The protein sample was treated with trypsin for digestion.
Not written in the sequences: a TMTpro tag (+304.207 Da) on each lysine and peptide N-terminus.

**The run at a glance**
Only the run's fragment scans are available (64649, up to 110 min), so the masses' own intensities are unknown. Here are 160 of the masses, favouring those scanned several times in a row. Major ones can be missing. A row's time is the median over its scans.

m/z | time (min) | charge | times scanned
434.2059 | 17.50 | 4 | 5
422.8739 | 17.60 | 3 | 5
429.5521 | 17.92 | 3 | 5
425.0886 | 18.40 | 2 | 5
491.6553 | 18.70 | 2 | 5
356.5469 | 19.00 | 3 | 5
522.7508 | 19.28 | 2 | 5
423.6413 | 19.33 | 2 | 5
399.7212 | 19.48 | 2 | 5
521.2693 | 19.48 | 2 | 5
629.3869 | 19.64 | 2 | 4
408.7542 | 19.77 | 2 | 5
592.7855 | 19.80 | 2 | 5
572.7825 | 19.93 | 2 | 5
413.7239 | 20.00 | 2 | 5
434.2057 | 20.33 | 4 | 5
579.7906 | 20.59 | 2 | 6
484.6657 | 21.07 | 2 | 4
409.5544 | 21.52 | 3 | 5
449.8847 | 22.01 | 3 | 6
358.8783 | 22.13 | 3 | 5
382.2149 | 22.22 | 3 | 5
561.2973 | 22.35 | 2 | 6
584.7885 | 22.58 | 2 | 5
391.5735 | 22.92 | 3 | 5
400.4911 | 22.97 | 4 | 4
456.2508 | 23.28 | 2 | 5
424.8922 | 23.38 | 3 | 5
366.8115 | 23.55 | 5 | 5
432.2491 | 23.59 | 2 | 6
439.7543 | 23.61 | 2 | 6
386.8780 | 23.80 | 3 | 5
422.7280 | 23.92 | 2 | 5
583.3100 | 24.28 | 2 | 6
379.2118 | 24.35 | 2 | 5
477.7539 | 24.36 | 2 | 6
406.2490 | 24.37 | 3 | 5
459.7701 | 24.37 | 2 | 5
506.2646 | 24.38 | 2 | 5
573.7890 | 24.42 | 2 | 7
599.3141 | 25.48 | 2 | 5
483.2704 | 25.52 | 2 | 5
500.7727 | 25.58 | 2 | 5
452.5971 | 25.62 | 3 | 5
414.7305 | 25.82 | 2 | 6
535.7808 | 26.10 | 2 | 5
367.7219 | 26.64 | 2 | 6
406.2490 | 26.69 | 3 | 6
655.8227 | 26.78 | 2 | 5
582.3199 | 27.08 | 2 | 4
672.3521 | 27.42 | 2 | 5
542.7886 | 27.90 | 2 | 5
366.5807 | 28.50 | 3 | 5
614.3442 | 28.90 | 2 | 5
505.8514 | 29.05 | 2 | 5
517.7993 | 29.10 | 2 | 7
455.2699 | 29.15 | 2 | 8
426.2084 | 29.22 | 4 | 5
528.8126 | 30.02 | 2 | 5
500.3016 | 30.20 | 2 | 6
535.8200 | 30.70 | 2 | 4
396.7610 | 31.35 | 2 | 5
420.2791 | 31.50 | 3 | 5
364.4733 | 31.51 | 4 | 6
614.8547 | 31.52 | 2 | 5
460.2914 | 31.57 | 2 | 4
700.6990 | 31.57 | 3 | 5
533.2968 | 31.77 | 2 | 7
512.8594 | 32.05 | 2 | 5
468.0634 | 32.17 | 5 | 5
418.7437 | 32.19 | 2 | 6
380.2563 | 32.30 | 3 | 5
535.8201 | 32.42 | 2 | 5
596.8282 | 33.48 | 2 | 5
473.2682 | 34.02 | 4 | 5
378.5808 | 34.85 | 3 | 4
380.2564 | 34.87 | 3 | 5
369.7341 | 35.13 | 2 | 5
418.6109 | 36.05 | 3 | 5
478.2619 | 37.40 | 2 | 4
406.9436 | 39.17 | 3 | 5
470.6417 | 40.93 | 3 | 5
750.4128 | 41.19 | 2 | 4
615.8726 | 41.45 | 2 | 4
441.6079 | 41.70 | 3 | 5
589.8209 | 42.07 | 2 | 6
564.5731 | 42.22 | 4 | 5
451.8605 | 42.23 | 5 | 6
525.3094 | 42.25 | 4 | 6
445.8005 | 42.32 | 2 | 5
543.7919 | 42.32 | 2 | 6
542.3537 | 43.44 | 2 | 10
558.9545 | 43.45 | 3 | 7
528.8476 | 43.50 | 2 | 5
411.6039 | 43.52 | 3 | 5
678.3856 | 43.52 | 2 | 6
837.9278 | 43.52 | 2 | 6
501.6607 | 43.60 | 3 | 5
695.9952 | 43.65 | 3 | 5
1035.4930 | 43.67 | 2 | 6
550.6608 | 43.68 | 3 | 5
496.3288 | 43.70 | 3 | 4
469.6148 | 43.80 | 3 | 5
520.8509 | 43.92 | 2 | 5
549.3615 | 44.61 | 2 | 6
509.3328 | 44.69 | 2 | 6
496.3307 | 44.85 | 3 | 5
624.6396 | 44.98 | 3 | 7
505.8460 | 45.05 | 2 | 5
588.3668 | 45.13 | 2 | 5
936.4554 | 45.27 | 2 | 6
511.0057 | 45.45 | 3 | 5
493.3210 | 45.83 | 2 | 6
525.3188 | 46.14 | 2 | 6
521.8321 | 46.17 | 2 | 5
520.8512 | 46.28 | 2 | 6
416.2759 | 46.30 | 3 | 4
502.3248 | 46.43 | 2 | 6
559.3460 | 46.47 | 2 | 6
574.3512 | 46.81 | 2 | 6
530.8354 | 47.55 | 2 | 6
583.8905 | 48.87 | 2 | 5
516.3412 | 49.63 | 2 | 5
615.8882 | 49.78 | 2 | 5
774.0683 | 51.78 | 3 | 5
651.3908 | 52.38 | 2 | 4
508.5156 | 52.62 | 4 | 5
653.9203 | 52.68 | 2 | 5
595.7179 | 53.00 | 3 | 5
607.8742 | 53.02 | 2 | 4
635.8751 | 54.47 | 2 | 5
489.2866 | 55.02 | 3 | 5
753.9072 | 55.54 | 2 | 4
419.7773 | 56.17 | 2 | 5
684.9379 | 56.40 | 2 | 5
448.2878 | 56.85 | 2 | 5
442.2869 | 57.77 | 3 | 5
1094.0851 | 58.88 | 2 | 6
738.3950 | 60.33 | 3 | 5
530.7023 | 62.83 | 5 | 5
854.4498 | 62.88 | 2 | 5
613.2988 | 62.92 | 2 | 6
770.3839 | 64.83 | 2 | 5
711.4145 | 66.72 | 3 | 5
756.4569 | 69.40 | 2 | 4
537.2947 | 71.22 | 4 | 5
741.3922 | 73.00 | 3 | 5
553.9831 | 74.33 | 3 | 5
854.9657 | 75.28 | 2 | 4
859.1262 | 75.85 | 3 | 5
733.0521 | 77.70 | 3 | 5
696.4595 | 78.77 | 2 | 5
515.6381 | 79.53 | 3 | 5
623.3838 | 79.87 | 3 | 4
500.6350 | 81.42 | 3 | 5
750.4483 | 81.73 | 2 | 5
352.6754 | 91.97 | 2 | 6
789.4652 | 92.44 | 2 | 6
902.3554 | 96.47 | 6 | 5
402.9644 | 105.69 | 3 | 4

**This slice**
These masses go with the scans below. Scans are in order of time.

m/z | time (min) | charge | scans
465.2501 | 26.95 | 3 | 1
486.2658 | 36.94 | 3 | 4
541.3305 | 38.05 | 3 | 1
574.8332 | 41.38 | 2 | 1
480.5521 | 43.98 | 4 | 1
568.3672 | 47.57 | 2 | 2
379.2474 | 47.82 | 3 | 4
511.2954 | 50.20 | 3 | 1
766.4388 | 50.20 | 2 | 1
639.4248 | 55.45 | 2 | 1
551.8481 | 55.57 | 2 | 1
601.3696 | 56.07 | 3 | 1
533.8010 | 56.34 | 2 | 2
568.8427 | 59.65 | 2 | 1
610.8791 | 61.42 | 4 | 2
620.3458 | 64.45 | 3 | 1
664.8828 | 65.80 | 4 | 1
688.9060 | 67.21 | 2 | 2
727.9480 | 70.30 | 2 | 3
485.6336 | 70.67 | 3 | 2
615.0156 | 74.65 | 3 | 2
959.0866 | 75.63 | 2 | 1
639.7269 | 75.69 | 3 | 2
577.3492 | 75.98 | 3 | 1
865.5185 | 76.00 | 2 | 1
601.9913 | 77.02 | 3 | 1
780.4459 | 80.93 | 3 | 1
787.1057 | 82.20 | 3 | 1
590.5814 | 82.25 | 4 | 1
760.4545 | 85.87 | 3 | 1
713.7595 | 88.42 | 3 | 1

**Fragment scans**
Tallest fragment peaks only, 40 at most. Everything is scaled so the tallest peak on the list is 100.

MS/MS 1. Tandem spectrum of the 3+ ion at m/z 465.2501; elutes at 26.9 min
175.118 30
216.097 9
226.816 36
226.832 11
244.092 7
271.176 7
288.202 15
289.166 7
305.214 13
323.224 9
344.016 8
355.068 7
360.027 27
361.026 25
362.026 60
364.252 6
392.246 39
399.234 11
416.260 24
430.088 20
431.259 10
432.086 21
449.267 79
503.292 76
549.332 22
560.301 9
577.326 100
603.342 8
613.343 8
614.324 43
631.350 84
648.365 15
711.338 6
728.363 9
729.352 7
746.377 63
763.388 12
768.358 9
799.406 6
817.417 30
Proposed sequence: SGQADQSQIR
Confidence: 99%
Other possibilities: none close
Assignments: 175.118 = y1, 216.097 = QS internal, 244.092 = DQ internal, 271.176 = y2-NH3, 288.202 = y2, 305.214 = whole tag, 364.252 = a1, 392.246 = b1, 399.234 = y3-NH3, 416.260 = y3, 431.259 = b2-H2O, 449.267 = b2, 503.292 = y4, 549.332 = a3, 560.301 = b3-NH3, 577.326 = b3, 613.343 = y5-H2O, 614.324 = y5-NH3, 631.350 = y5, 648.365 = b4, 728.363 = y6-H2O, 729.352 = y6-NH3, 746.377 = y6, 763.388 = b5, 799.406 = y7-H2O, 817.417 = y7

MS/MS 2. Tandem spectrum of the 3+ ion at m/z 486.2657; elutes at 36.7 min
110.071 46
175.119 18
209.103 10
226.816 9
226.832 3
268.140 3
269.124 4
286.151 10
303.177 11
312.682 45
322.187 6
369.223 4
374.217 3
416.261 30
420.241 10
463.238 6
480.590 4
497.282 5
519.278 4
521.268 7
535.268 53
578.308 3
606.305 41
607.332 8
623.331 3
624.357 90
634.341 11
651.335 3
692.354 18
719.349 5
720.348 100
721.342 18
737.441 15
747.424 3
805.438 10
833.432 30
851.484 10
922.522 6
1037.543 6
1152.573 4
Proposed sequence: DDANIHAIQR
Confidence: 99%
Other possibilities: none close
Assignments: 110.071 = immonium H, 175.119 = y1, 209.103 = HA internal, 286.151 = y2-NH3, 303.177 = y2, 312.682 = y5++, 322.187 = IHA internal, 369.223 = y6++, 416.261 = y3, 420.241 = b1, 480.590 = prec-NH3+++, 519.278 = y9++, 521.268 = b7++, 535.268 = b2, 578.308 = a3, 606.305 = b3, 607.332 = y5-NH3, 624.357 = y5, 692.354 = a4, 720.348 = b4, 737.441 = y6, 805.438 = a5, 833.432 = b5, 851.484 = y7, 922.522 = y8, 1037.543 = y9

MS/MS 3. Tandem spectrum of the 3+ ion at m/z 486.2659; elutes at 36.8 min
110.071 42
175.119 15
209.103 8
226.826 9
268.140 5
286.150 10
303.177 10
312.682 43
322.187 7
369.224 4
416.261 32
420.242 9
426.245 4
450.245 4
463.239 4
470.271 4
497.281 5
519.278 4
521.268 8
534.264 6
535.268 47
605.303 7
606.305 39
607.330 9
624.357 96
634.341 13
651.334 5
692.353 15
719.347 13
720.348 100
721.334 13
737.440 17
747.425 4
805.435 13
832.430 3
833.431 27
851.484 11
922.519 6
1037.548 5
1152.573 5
Same precursor as scan 2 and at about the same time. The peaks in common include that scan's y5, y5++, y6, y6++, y7, y8, y9 and y9++.
Proposed sequence: DDANIHAIQR
Confidence: 99%
Other possibilities: none close
Assignments: 110.071 = immonium H, 175.119 = y1, 209.103 = HA internal, 286.150 = y2-NH3, 303.177 = y2, 312.682 = y5++, 322.187 = IHA internal, 369.224 = y6++, 416.261 = y3, 420.242 = b1, 426.245 = y7++, 450.245 = HAIQ internal, 470.271 = y4-NH3, 519.278 = y9++, 521.268 = b7++, 535.268 = b2, 606.305 = b3, 607.330 = y5-NH3, 624.357 = y5, 692.353 = a4, 720.348 = b4, 737.440 = y6, 805.435 = a5, 833.431 = b5, 851.484 = y7, 922.519 = y8, 1037.548 = y9

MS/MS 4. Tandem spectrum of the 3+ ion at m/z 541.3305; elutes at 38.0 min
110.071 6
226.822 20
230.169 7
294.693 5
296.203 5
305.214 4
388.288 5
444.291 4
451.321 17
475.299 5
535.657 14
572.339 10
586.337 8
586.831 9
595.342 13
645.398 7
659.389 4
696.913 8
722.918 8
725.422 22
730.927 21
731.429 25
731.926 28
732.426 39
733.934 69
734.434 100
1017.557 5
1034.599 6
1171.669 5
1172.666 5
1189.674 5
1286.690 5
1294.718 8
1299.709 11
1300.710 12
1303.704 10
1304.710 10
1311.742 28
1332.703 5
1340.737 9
Proposed sequence: RFIQQGHK
Confidence: 90%
Other possibilities: none close
Assignments: 110.071 = immonium H, 294.693 = y2++, 305.214 = whole tag, 451.321 = y1, 535.657 = prec-NH3+++, 586.337 = b7++, 645.398 = y3, 1034.599 = b6, 1171.669 = b7, 1172.666 = b7 isotope

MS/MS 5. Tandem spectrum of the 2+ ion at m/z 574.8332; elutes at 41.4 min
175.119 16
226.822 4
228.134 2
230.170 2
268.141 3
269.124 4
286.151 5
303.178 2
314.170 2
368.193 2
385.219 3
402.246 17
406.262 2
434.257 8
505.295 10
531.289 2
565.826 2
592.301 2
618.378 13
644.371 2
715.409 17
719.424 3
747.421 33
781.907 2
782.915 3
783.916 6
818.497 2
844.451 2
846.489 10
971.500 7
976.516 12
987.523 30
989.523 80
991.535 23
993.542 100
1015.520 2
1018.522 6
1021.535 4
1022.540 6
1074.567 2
Proposed sequence: EALEVQR
Confidence: 99%
Other possibilities: none close
Assignments: 175.119 = y1, 286.151 = y2-NH3, 303.178 = y2, 314.170 = ALE internal, 385.219 = y3-NH3, 402.246 = y3, 406.262 = a1, 434.257 = b1, 505.295 = b2, 531.289 = y4, 565.826 = prec-H2O++, 618.378 = b3, 644.371 = y5, 715.409 = y6, 719.424 = a4, 747.421 = b4, 818.497 = a5, 846.489 = b5

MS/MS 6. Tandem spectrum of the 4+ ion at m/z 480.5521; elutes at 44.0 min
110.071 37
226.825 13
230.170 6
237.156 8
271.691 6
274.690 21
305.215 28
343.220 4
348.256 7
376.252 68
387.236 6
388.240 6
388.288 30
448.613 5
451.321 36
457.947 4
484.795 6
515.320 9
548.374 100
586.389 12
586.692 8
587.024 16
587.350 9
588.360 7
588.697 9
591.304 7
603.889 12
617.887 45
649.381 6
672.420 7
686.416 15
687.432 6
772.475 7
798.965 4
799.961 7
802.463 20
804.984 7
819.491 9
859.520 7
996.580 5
Proposed sequence: APLTDKHPK
Confidence: 99%
Other possibilities: none close
Assignments: 110.071 = immonium H, 274.690 = y2++, 305.215 = whole tag, 343.220 = y3++, 348.256 = a1, 376.252 = b1, 451.321 = y1, 457.947 = b7+++, 515.320 = y8+++, 548.374 = y2, 586.389 = b3, 617.887 = b6++, 649.381 = TDK internal, 686.416 = b7++, 687.432 = b4, 772.475 = y8++, 802.463 = b5, 859.520 = PLTDK internal, 996.580 = PLTDKH internal

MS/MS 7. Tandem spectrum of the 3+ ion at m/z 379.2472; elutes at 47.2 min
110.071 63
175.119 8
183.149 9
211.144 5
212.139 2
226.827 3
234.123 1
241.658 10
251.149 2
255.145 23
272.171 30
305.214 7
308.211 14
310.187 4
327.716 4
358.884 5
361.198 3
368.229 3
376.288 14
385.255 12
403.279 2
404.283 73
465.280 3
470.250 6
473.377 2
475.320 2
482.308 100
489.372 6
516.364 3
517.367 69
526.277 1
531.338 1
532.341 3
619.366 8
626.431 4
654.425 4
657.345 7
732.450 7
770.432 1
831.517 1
Proposed sequence: VLHPLPR
Confidence: 99%
Other possibilities: none close
Assignments: 110.071 = immonium H, 175.119 = y1, 183.149 = PL-CO internal, 211.144 = PL internal, 241.658 = y4++, 251.149 = LH internal, 255.145 = y2-NH3, 272.171 = y2, 305.214 = whole tag, 310.187 = y5++, 327.716 = b3++, 368.229 = y3-NH3, 376.288 = a1, 385.255 = y3, 404.283 = b1, 465.280 = y4-NH3, 482.308 = y4, 489.372 = a2, 517.367 = b2, 619.366 = y5, 626.431 = a3, 654.425 = b3, 732.450 = y6

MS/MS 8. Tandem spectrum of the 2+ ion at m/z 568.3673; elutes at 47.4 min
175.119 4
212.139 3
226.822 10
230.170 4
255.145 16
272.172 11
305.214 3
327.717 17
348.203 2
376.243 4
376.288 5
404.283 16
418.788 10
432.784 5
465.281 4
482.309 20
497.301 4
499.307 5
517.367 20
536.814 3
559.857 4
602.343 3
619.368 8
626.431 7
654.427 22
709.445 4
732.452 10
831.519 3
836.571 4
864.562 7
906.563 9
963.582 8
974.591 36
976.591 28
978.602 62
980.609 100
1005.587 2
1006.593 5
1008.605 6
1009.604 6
Same neutral mass as scan 7, at another charge and at about the same time. Shared peaks include scan 7's b1, b2, b3, y1, y2, y4, y5 and y6.
Proposed sequence: VLHPLPR
Confidence: 99%
Other possibilities: none close
Assignments: 175.119 = y1, 255.145 = y2-NH3, 272.172 = y2, 305.214 = whole tag, 348.203 = LHP internal, 376.243 = b4++, 376.288 = a1, 404.283 = b1, 432.784 = b5++, 465.281 = y4-NH3, 482.309 = y4, 517.367 = b2, 559.857 = prec-NH3++, 602.343 = y5-NH3, 619.368 = y5, 626.431 = a3, 654.427 = b3, 732.452 = y6, 836.571 = a5, 864.562 = b5

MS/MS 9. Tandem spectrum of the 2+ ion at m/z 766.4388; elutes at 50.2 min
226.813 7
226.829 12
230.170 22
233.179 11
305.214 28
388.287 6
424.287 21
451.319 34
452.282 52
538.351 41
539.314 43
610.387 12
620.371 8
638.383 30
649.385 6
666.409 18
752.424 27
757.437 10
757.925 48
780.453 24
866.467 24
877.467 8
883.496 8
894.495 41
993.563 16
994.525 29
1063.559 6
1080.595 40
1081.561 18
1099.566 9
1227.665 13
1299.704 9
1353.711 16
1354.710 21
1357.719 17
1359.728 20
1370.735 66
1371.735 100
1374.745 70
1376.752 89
Proposed sequence: FSVNNQSK
Confidence: 99%
Other possibilities: none close
Assignments: 305.214 = whole tag, 424.287 = a1, 451.319 = y1, 452.282 = b1, 538.351 = y2, 539.314 = b2, 610.387 = a3, 620.371 = b3-H2O, 638.383 = b3, 649.385 = y3-NH3, 666.409 = y3, 752.424 = b4, 757.437 = prec-H2O++, 757.925 = prec-NH3++, 780.453 = y4, 866.467 = b5, 877.467 = y5-NH3, 894.495 = y5, 993.563 = y6, 994.525 = b6, 1080.595 = y7, 1081.561 = b7

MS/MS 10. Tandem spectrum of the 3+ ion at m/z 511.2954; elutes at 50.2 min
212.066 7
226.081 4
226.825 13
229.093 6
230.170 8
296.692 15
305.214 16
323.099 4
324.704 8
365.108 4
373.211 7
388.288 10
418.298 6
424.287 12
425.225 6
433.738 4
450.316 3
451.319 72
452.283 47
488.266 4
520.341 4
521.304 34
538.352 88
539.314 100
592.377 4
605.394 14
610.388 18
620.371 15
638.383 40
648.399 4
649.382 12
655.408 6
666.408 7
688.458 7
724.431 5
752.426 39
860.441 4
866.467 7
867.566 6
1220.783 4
Same neutral mass as scan 9, in a different charge state and at about the same time. Recurring here: scan 9's b1, b2, b3, b4, b5, y1, y2 and y3.
Proposed sequence: FSVNNQSK
Confidence: 99%
Other possibilities: none close
Assignments: 229.093 = NN internal, 305.214 = whole tag, 324.704 = y3-H2O++, 424.287 = a1, 451.319 = y1, 452.283 = b1, 520.341 = y2-H2O, 521.304 = b2-H2O, 538.352 = y2, 539.314 = b2, 610.388 = a3, 620.371 = b3-H2O, 638.383 = b3, 648.399 = y3-H2O, 649.382 = y3-NH3, 666.408 = y3, 724.431 = a4, 752.426 = b4, 866.467 = b5

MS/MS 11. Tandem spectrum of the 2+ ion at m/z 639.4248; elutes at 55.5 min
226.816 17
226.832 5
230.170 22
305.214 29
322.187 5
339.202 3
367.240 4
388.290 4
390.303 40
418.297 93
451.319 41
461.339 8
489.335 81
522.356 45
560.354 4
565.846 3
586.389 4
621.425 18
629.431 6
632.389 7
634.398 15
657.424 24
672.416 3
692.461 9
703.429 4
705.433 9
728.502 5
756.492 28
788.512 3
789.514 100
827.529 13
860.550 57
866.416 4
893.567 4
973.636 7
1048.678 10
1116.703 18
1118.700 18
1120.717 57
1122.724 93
Proposed sequence: IAPAVAK
Confidence: 99%
Other possibilities: none close
Assignments: 305.214 = whole tag, 339.202 = APAV internal, 390.303 = a1, 418.297 = b1, 451.319 = y1, 461.339 = a2, 489.335 = b2, 522.356 = y2, 586.389 = b3, 621.425 = y3, 629.431 = a4, 657.424 = b4, 692.461 = y4, 728.502 = a5, 756.492 = b5, 789.514 = y5, 827.529 = b6, 860.550 = y6

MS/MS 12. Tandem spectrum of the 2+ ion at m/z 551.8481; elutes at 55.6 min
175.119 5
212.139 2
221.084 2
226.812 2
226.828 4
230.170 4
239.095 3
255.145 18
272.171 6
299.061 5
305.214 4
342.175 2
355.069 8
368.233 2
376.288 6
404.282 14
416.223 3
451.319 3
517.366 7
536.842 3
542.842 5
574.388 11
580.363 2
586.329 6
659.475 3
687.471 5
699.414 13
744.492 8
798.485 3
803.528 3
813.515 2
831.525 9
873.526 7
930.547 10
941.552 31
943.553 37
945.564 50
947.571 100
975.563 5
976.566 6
Proposed sequence: VIGIGSPR
Confidence: 99%
Other possibilities: none close
Assignments: 175.119 = y1, 255.145 = y2-NH3, 272.171 = y2, 305.214 = whole tag, 342.175 = y3-NH3, 376.288 = a1, 404.282 = b1, 416.223 = y4, 517.366 = b2, 542.842 = prec-H2O++, 574.388 = b3, 586.329 = y6, 659.475 = a4, 687.471 = b4, 699.414 = y7, 744.492 = b5, 803.528 = a6, 813.515 = b6-H2O, 831.525 = b6

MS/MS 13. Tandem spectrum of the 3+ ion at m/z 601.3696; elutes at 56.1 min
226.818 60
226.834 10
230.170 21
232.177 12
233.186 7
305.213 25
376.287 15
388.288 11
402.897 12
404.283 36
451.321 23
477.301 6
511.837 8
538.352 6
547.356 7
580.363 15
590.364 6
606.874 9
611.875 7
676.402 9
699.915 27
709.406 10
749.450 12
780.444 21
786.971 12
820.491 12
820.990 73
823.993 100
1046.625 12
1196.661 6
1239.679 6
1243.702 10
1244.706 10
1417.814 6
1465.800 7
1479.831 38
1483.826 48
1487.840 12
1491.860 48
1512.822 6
Proposed sequence: VWKAEEK
Confidence: 99%
Other possibilities: none close
Assignments: 305.213 = whole tag, 376.287 = a1, 404.283 = b1, 451.321 = y1, 511.837 = b3++, 538.352 = b4-H2O++, 547.356 = b4++, 580.363 = y2, 590.364 = b2, 606.874 = y5++, 611.875 = b5++, 676.402 = b6++, 699.915 = y6++, 709.406 = y3, 780.444 = y4

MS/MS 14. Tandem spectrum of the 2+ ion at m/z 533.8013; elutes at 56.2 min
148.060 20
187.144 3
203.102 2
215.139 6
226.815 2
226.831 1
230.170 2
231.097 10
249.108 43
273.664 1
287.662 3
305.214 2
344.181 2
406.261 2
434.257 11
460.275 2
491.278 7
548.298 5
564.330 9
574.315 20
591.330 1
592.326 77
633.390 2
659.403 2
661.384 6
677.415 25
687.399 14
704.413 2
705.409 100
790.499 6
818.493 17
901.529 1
Proposed sequence: EGTLITE
Confidence: 99%
Other possibilities: none close
Assignments: 148.060 = y1, 187.144 = TL-CO internal, 215.139 = TL internal, 231.097 = y2-H2O, 249.108 = y2, 305.214 = whole tag, 344.181 = y3-H2O, 406.261 = a1, 434.257 = b1, 491.278 = b2, 564.330 = a3, 574.315 = b3-H2O, 592.326 = b3, 677.415 = a4, 687.399 = b4-H2O, 705.409 = b4, 790.499 = a5, 818.493 = b5, 901.529 = b6-H2O

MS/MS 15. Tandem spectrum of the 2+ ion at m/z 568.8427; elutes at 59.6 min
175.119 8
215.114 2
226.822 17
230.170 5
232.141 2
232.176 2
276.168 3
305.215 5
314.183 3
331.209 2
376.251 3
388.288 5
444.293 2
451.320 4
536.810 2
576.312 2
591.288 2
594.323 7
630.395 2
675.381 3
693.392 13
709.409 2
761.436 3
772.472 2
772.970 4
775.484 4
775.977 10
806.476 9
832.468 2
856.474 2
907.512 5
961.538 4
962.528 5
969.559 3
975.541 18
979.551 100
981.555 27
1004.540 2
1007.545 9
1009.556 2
Proposed sequence: AMSVIVGR
Confidence: 99%
Other possibilities: none close
Assignments: 175.119 = y1, 215.114 = y2-NH3, 232.141 = y2, 305.215 = whole tag, 314.183 = y3-NH3, 331.209 = y3, 376.251 = b1, 444.293 = y4, 576.312 = b3-H2O, 594.323 = b3, 630.395 = y6, 675.381 = b4-H2O, 693.392 = b4, 761.436 = y7, 806.476 = b5

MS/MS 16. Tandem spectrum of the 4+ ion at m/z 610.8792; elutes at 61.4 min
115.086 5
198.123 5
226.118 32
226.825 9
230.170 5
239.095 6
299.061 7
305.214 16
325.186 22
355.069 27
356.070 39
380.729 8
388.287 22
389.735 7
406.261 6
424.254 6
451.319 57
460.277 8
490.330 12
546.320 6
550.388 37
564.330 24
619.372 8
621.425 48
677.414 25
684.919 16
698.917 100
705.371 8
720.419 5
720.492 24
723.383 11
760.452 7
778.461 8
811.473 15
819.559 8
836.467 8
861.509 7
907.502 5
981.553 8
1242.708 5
Proposed sequence: TGTLTEGKPQVVAVK
Confidence: 99%
Other possibilities: none close
Assignments: 198.123 = PQ-CO internal, 226.118 = PQ internal, 305.214 = whole tag, 325.186 = PQV internal, 406.261 = b1, 424.254 = PQVV internal, 451.319 = y1, 490.330 = GK internal, 546.320 = b3-H2O, 550.388 = y2, 564.330 = b3, 619.372 = EGK internal, 621.425 = y3, 677.414 = b4, 698.917 = b8++, 720.419 = TEGK internal, 720.492 = y4, 760.452 = b5-H2O, 778.461 = b5, 811.473 = b10++, 819.559 = y5, 907.502 = b6

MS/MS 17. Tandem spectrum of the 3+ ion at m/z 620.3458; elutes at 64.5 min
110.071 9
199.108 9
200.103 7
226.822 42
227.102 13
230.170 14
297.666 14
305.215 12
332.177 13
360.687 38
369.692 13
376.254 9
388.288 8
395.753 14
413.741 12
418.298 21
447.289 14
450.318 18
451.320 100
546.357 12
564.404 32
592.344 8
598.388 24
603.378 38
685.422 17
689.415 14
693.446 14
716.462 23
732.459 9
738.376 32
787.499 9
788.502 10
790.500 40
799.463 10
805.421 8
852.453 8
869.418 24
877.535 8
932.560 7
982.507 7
Proposed sequence: AAM[Oxidation]SGMLSPELK
Confidence: 99%
Other possibilities: none close
Assignments: 305.215 = whole tag, 376.254 = b1, 395.753 = y4++, 447.289 = b2, 451.320 = y1, 564.404 = y2, 693.446 = y3, 738.376 = b5, 790.500 = y4, 805.421 = b6-CH4SO, 869.418 = b6, 877.535 = y5, 982.507 = b7

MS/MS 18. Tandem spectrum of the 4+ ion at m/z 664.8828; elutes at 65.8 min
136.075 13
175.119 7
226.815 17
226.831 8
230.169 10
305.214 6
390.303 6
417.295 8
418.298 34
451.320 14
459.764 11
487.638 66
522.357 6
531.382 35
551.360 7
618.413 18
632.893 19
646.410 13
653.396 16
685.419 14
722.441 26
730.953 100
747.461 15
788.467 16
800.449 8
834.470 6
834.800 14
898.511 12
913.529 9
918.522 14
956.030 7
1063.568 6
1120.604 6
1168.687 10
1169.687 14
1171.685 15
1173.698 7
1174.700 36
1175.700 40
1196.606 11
Proposed sequence: LLSENGYDPVYGARPLKR
Confidence: 99%
Other possibilities: none close
Assignments: 136.075 = immonium Y, 175.119 = y1, 305.214 = whole tag, 390.303 = a1, 418.298 = b1, 487.638 = y10+++, 531.382 = b2, 551.360 = y7++, 618.413 = b3, 632.893 = y8++, 722.441 = y10-NH3++, 730.953 = y10++, 747.461 = b4, 788.467 = y11++, 898.511 = y13++, 918.522 = b6, 1063.568 = y16++, 1196.606 = b8

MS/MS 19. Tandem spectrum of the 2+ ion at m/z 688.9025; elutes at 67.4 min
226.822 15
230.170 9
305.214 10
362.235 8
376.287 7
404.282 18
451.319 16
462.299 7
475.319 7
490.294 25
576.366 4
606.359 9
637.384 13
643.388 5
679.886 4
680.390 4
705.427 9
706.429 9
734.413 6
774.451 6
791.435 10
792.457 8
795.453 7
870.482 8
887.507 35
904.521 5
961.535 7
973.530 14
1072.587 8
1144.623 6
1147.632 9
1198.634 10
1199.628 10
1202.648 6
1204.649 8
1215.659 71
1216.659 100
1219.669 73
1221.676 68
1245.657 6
Proposed sequence: GQPFGLGLGAR
Confidence: 99%
Other possibilities: none close
Assignments: 305.214 = whole tag, 362.235 = b1, 462.299 = a2, 490.294 = b2, 643.388 = y7, 680.390 = prec-NH3++, 734.413 = b4, 791.435 = b5, 870.482 = y9-NH3, 887.507 = y9, 904.521 = b6, 961.535 = b7
Probably co-isolated: VAMVSMTGSVSAGEK [z=3] - 451.319 = y1, 475.319 = b2, 606.359 = b3, 637.384 = y3, 705.427 = b4, 792.457 = b5, 795.453 = y5

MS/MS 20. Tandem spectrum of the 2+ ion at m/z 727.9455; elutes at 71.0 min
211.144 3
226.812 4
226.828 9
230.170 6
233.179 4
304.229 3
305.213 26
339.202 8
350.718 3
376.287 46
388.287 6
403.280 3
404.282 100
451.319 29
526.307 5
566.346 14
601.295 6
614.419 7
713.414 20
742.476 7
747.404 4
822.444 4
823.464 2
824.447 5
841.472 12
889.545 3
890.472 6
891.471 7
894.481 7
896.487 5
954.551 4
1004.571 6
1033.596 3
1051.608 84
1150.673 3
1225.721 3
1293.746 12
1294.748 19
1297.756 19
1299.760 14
Proposed sequence: VPLQFDK
Confidence: 99%
Other possibilities: none close
Assignments: 211.144 = PL internal, 305.213 = whole tag, 339.202 = PLQ internal, 376.287 = a1, 404.282 = b1, 451.319 = y1, 526.307 = y6++, 566.346 = y2, 601.295 = PLQFD internal, 614.419 = b3, 713.414 = y3, 742.476 = b4, 823.464 = y4-H2O, 824.447 = y4-NH3, 841.472 = y4, 889.545 = b5, 954.551 = y5, 1004.571 = b6, 1033.596 = y6-H2O, 1051.608 = y6

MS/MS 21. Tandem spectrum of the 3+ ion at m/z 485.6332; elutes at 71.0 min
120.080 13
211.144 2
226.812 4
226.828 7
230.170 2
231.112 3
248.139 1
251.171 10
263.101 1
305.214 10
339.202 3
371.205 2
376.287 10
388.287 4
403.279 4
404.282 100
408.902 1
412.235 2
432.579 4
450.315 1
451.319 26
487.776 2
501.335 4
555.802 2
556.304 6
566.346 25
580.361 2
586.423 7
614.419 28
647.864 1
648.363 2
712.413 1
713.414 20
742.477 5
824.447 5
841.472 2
Same neutral mass as scan 20, at another charge and at about the same time. Recurring here: scan 20's b1, b3, b4, y1, y2, y3 and y4.
Proposed sequence: VPLQFDK
Confidence: 99%
Other possibilities: none close
Assignments: 120.080 = immonium F, 211.144 = PL internal, 263.101 = FD internal, 305.214 = whole tag, 339.202 = PLQ internal, 376.287 = a1, 404.282 = b1, 412.235 = y4-H2O++, 451.319 = y1, 501.335 = b2, 566.346 = y2, 586.423 = a3, 614.419 = b3, 713.414 = y3, 742.477 = b4, 824.447 = y4-NH3, 841.472 = y4

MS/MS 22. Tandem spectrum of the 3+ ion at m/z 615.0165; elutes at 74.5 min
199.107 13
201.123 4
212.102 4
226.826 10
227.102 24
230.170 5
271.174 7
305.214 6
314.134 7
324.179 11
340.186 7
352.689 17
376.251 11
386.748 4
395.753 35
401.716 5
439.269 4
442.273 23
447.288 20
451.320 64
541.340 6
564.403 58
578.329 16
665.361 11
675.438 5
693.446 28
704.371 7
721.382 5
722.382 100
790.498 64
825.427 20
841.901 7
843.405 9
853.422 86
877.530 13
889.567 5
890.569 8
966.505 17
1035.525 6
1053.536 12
Against scan 17, this peptide measures about 15.99 Da lighter. Shared peaks include scan 17's b1, b2, y1, y2, y3, y4, y4++ and y5. Shifted by that mass: that scan's b5 to 722.382, b6 to 853.422, b7 to 966.505.
Proposed sequence: AAMSGMLSPELK
Confidence: 99%
Other possibilities: none close
Assignments: 199.107 = PE-CO internal, 201.123 = LS internal, 227.102 = PE internal, 305.214 = whole tag, 314.134 = SPE internal, 340.186 = PEL internal, 376.251 = b1, 386.748 = y4-H2O++, 395.753 = y4++, 439.269 = y5++, 447.288 = b2, 451.320 = y1, 564.403 = y2, 578.329 = b3, 665.361 = b4, 675.438 = y3-H2O, 693.446 = y3, 704.371 = b5-H2O, 722.382 = b5, 790.498 = y4, 825.427 = a6, 853.422 = b6, 877.530 = y5, 966.505 = b7, 1035.525 = b8-H2O, 1053.536 = b8

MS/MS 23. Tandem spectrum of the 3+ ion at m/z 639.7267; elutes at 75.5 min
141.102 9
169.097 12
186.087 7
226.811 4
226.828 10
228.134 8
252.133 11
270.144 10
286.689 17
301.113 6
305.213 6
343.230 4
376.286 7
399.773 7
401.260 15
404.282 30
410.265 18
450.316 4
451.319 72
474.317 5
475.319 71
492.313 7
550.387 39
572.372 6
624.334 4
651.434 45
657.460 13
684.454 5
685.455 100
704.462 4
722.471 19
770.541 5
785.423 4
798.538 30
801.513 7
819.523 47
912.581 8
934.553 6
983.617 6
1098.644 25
Proposed sequence: VAPLLNADPATVK
Confidence: 99%
Other possibilities: none close
Assignments: 141.102 = AP-CO internal, 169.097 = AP internal, 186.087 = NA internal, 228.134 = LN internal, 252.133 = PAT-H2O internal, 270.144 = PAT internal, 301.113 = NAD internal, 305.213 = whole tag, 376.286 = a1, 401.260 = y5-H2O++, 404.282 = b1, 410.265 = y5++, 451.319 = y1, 475.319 = b2, 550.387 = y2, 572.372 = b3, 624.334 = PLLNAD internal, 651.434 = y3, 657.460 = a4, 685.455 = b4, 704.462 = y4-H2O, 722.471 = y4, 770.541 = a5, 798.538 = b5, 801.513 = y5-H2O, 819.523 = y5, 912.581 = b6, 934.553 = y6, 983.617 = b7, 1098.644 = b8

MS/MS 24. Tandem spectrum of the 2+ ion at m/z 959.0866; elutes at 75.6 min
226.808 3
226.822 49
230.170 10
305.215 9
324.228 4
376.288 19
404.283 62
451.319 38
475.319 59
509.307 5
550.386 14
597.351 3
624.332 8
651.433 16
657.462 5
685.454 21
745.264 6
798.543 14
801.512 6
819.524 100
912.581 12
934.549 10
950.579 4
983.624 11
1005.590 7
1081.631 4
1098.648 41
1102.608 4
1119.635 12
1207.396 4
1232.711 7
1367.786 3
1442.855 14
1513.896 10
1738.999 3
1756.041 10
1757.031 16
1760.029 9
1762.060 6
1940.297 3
Same neutral mass as scan 23, at another charge and at about the same time. The peaks in common include scan 23's b6, b7, b8, y1, y2, y3, y5 and y6.
Proposed sequence: VAPLLNADPATVK
Confidence: 99%
Other possibilities: none close
Assignments: 305.215 = whole tag, 324.228 = PLL internal, 376.288 = a1, 404.283 = b1, 451.319 = y1, 475.319 = b2, 509.307 = PLLNA internal, 550.386 = y2, 624.332 = PLLNAD internal, 651.433 = y3, 657.462 = a4, 685.454 = b4, 798.543 = b5, 801.512 = y5-H2O, 819.524 = y5, 912.581 = b6, 934.549 = y6, 950.579 = prec-NH3++, 983.624 = b7, 1005.590 = y7, 1081.631 = b8-NH3, 1098.648 = b8, 1102.608 = y8-NH3, 1119.635 = y8, 1232.711 = y9, 1367.786 = b11, 1442.855 = y11, 1513.896 = y12

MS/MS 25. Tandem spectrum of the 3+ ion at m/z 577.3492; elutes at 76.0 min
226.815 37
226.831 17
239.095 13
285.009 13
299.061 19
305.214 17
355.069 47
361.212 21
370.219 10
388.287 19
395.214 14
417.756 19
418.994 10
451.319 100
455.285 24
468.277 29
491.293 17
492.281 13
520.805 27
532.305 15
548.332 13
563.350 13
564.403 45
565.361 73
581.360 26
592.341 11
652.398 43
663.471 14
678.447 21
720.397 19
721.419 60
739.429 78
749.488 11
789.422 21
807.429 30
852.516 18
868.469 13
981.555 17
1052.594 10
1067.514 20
Proposed sequence: YIASIEALNK
Confidence: 99%
Other possibilities: none close
Assignments: 305.214 = whole tag, 451.319 = y1, 468.277 = b1, 548.332 = y2-NH3, 563.350 = b2-H2O, 565.361 = y2, 581.360 = b2, 652.398 = b3, 678.447 = y3, 721.419 = b4-H2O, 739.429 = b4, 749.488 = y4, 852.516 = b5, 981.555 = b6, 1052.594 = b7
Probably co-isolated: WTQSMEVLK [z=3] - 564.403 = y2, 592.341 = b2, 663.471 = y3, 720.397 = b3, 807.429 = b4, 1067.514 = b6

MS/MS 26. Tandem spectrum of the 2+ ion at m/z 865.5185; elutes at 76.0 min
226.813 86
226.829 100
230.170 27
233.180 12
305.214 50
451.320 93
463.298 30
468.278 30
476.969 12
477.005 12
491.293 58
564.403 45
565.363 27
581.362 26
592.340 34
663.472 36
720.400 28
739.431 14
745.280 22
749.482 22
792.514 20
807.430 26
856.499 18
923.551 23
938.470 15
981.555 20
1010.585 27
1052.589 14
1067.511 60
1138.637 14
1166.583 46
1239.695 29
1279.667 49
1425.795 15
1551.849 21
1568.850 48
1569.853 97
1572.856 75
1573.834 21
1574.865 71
The same neutral mass as scan 25, in a different charge state and at about the same time. Shared peaks include that scan's b1, b2, b4, b6, b7, y1, y2 and y4.
Proposed sequence: YIASIEALNK
Confidence: 99%
Other possibilities: none close
Assignments: 305.214 = whole tag, 451.320 = y1, 468.278 = b1, 565.363 = y2, 581.362 = b2, 739.431 = b4, 749.482 = y4, 981.555 = b6, 1052.589 = b7
Probably co-isolated: WTQSMEVLK [z=2] - 564.403 = y2, 592.340 = b2, 663.472 = y3, 720.400 = b3, 792.514 = y4, 807.430 = b4, 923.551 = y5, 938.470 = b5, 1010.585 = y6, 1067.511 = b6, 1166.583 = b7, 1239.695 = y8, 1279.667 = b8

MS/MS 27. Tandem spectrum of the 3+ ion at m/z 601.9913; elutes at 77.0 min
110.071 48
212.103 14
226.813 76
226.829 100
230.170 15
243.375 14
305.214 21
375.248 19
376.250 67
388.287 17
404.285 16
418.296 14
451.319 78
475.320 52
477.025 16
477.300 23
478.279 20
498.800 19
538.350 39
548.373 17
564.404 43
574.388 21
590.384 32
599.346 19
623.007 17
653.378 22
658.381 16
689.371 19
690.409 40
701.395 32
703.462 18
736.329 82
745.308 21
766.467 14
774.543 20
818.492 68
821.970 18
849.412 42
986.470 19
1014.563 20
Proposed sequence: unidentified

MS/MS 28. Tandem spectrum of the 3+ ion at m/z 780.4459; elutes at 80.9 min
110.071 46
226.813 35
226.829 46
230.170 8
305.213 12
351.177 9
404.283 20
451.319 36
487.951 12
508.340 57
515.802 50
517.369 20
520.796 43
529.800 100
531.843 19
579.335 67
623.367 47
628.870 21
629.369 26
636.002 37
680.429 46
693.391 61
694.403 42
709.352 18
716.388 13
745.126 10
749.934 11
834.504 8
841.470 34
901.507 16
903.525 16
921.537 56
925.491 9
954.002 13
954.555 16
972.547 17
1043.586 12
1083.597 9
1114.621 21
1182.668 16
Proposed sequence: VLYPGSHVVEIFAN[Deamidated]GK
Confidence: 99%
Other possibilities: none close
Assignments: 110.071 = immonium H, 305.213 = whole tag, 404.283 = b1, 451.319 = y1, 508.340 = y2, 517.369 = b2, 520.796 = b7-H2O++, 529.800 = b7++, 579.335 = b8++, 623.367 = y3, 628.870 = b9++, 629.369 = b9++ isotope, 680.429 = b3, 693.391 = b10++, 694.403 = y4, 749.934 = b11++, 834.504 = b5, 841.470 = y5, 903.525 = b6-H2O, 921.537 = b6, 954.555 = y6, 1083.597 = y7, 1182.668 = y8

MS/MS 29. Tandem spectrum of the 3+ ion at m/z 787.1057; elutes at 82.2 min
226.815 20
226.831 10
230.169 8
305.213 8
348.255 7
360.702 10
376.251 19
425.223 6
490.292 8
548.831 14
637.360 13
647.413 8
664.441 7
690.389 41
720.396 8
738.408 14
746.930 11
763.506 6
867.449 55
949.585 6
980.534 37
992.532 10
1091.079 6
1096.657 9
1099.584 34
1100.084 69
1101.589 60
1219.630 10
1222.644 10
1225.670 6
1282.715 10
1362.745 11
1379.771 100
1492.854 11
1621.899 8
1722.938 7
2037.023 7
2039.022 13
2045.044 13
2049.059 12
Proposed sequence: AGGFTEIPGEFWVGKR
Confidence: 99%
Other possibilities: none close
Assignments: 305.213 = whole tag, 348.255 = a1, 376.251 = b1, 490.292 = b3, 548.831 = y6++, 637.360 = b4, 647.413 = y3-NH3, 664.441 = y3, 690.389 = y9++, 720.396 = b5-H2O, 738.408 = b5, 746.930 = y10++, 763.506 = y4, 867.449 = b6, 949.585 = y5, 980.534 = b7, 992.532 = y15++, 1096.657 = y6, 1282.715 = y8, 1362.745 = y9-NH3, 1379.771 = y9, 1492.854 = y10, 1621.899 = y11, 1722.938 = y12

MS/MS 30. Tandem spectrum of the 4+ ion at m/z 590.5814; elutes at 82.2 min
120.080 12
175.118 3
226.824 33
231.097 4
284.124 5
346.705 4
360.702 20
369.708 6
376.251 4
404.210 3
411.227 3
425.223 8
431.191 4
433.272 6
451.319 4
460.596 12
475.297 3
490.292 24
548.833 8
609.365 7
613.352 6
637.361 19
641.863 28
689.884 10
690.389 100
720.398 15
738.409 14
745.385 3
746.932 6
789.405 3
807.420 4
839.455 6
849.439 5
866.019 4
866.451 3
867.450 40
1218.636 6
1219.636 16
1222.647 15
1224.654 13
Same neutral mass as scan 29, at another charge and at about the same time. Recurring here: scan 29's b1, b3, b4, b5, b6, y6++, y9++ and y10++.
Proposed sequence: AGGFTEIPGEFWVGKR
Confidence: 99%
Other possibilities: none close
Assignments: 120.080 = immonium F, 175.118 = y1, 231.097 = TE internal, 284.124 = PGE internal, 376.251 = b1, 431.191 = PGEF internal, 433.272 = b2, 460.596 = y9+++, 475.297 = y5++, 490.292 = b3, 548.833 = y6++, 609.365 = a4, 613.352 = y7++, 637.361 = b4, 641.863 = y8++, 690.389 = y9++, 720.398 = b5-H2O, 738.409 = b5, 746.932 = y10++, 839.455 = a6, 849.439 = b6-H2O, 867.450 = b6

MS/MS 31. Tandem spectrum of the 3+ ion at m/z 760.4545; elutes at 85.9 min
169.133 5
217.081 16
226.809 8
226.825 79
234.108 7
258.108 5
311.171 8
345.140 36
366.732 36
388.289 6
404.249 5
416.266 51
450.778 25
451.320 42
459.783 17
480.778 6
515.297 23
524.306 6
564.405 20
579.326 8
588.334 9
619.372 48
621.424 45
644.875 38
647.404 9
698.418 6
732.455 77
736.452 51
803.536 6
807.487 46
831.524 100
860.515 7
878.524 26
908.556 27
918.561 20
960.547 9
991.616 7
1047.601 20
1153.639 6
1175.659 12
Proposed sequence: SLNLVSEQLLAAN[Deamidated]GLK
Confidence: 99%
Other possibilities: none close
Assignments: 217.081 = SE internal, 258.108 = EQ internal, 345.140 = SEQ internal, 404.249 = y5++, 451.320 = y1, 564.405 = y2, 619.372 = b3, 621.424 = y3, 732.455 = b4, 736.452 = y4, 803.536 = a5, 807.487 = y5, 831.524 = b5, 878.524 = y6, 918.561 = b6, 991.616 = y7, 1047.601 = b7, 1175.659 = b8

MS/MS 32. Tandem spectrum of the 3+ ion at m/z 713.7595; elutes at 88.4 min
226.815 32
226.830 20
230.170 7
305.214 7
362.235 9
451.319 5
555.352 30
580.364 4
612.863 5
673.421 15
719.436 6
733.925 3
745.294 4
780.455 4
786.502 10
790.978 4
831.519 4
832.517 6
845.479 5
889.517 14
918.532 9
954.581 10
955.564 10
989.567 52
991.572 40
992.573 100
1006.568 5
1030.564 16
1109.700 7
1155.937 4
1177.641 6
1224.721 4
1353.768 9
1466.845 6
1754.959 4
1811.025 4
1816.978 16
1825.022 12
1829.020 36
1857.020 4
Proposed sequence: GPTLLEDFILREK
Confidence: 99%
Other possibilities: none close
Assignments: 305.214 = whole tag, 362.235 = b1, 451.319 = y1, 555.352 = y6++, 580.364 = y2, 612.863 = y7++, 673.421 = b4, 719.436 = y3-NH3, 733.925 = y9++, 780.455 = b11++, 786.502 = b5, 832.517 = y4-NH3, 889.517 = y12++, 1030.564 = b7, 1109.700 = y6, 1177.641 = b8, 1224.721 = y7, 1353.768 = y8, 1466.845 = y9

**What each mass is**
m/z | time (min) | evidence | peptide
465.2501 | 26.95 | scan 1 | SGQADQSQIR
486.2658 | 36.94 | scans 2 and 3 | DDANIHAIQR
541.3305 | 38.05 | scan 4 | RFIQQGHK
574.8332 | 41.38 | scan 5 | EALEVQR
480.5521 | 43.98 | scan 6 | APLTDKHPK
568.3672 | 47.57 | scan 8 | VLHPLPR
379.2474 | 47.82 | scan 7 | VLHPLPR
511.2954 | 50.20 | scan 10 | FSVNNQSK
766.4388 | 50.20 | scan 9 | FSVNNQSK
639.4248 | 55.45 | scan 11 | IAPAVAK
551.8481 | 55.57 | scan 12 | VIGIGSPR
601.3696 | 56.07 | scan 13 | VWKAEEK
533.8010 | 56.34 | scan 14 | EGTLITE
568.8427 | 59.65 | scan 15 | AMSVIVGR
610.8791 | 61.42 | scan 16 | TGTLTEGKPQVVAVK
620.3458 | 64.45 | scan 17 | AAM[Oxidation]SGMLSPELK
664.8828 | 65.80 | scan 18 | LLSENGYDPVYGARPLKR
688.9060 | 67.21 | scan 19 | GQPFGLGLGAR
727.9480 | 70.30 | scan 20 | VPLQFDK
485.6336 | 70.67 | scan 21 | VPLQFDK
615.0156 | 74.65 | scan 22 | AAMSGMLSPELK
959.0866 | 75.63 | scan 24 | VAPLLNADPATVK
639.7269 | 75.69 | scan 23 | VAPLLNADPATVK
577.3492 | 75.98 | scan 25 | YIASIEALNK
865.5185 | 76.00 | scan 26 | YIASIEALNK
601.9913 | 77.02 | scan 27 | not assigned
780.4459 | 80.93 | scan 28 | VLYPGSHVVEIFAN[Deamidated]GK
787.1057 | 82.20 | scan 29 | AGGFTEIPGEFWVGKR
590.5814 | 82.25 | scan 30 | AGGFTEIPGEFWVGKR
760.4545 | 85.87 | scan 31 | SLNLVSEQLLAAN[Deamidated]GLK
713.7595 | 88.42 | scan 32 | GPTLLEDFILREK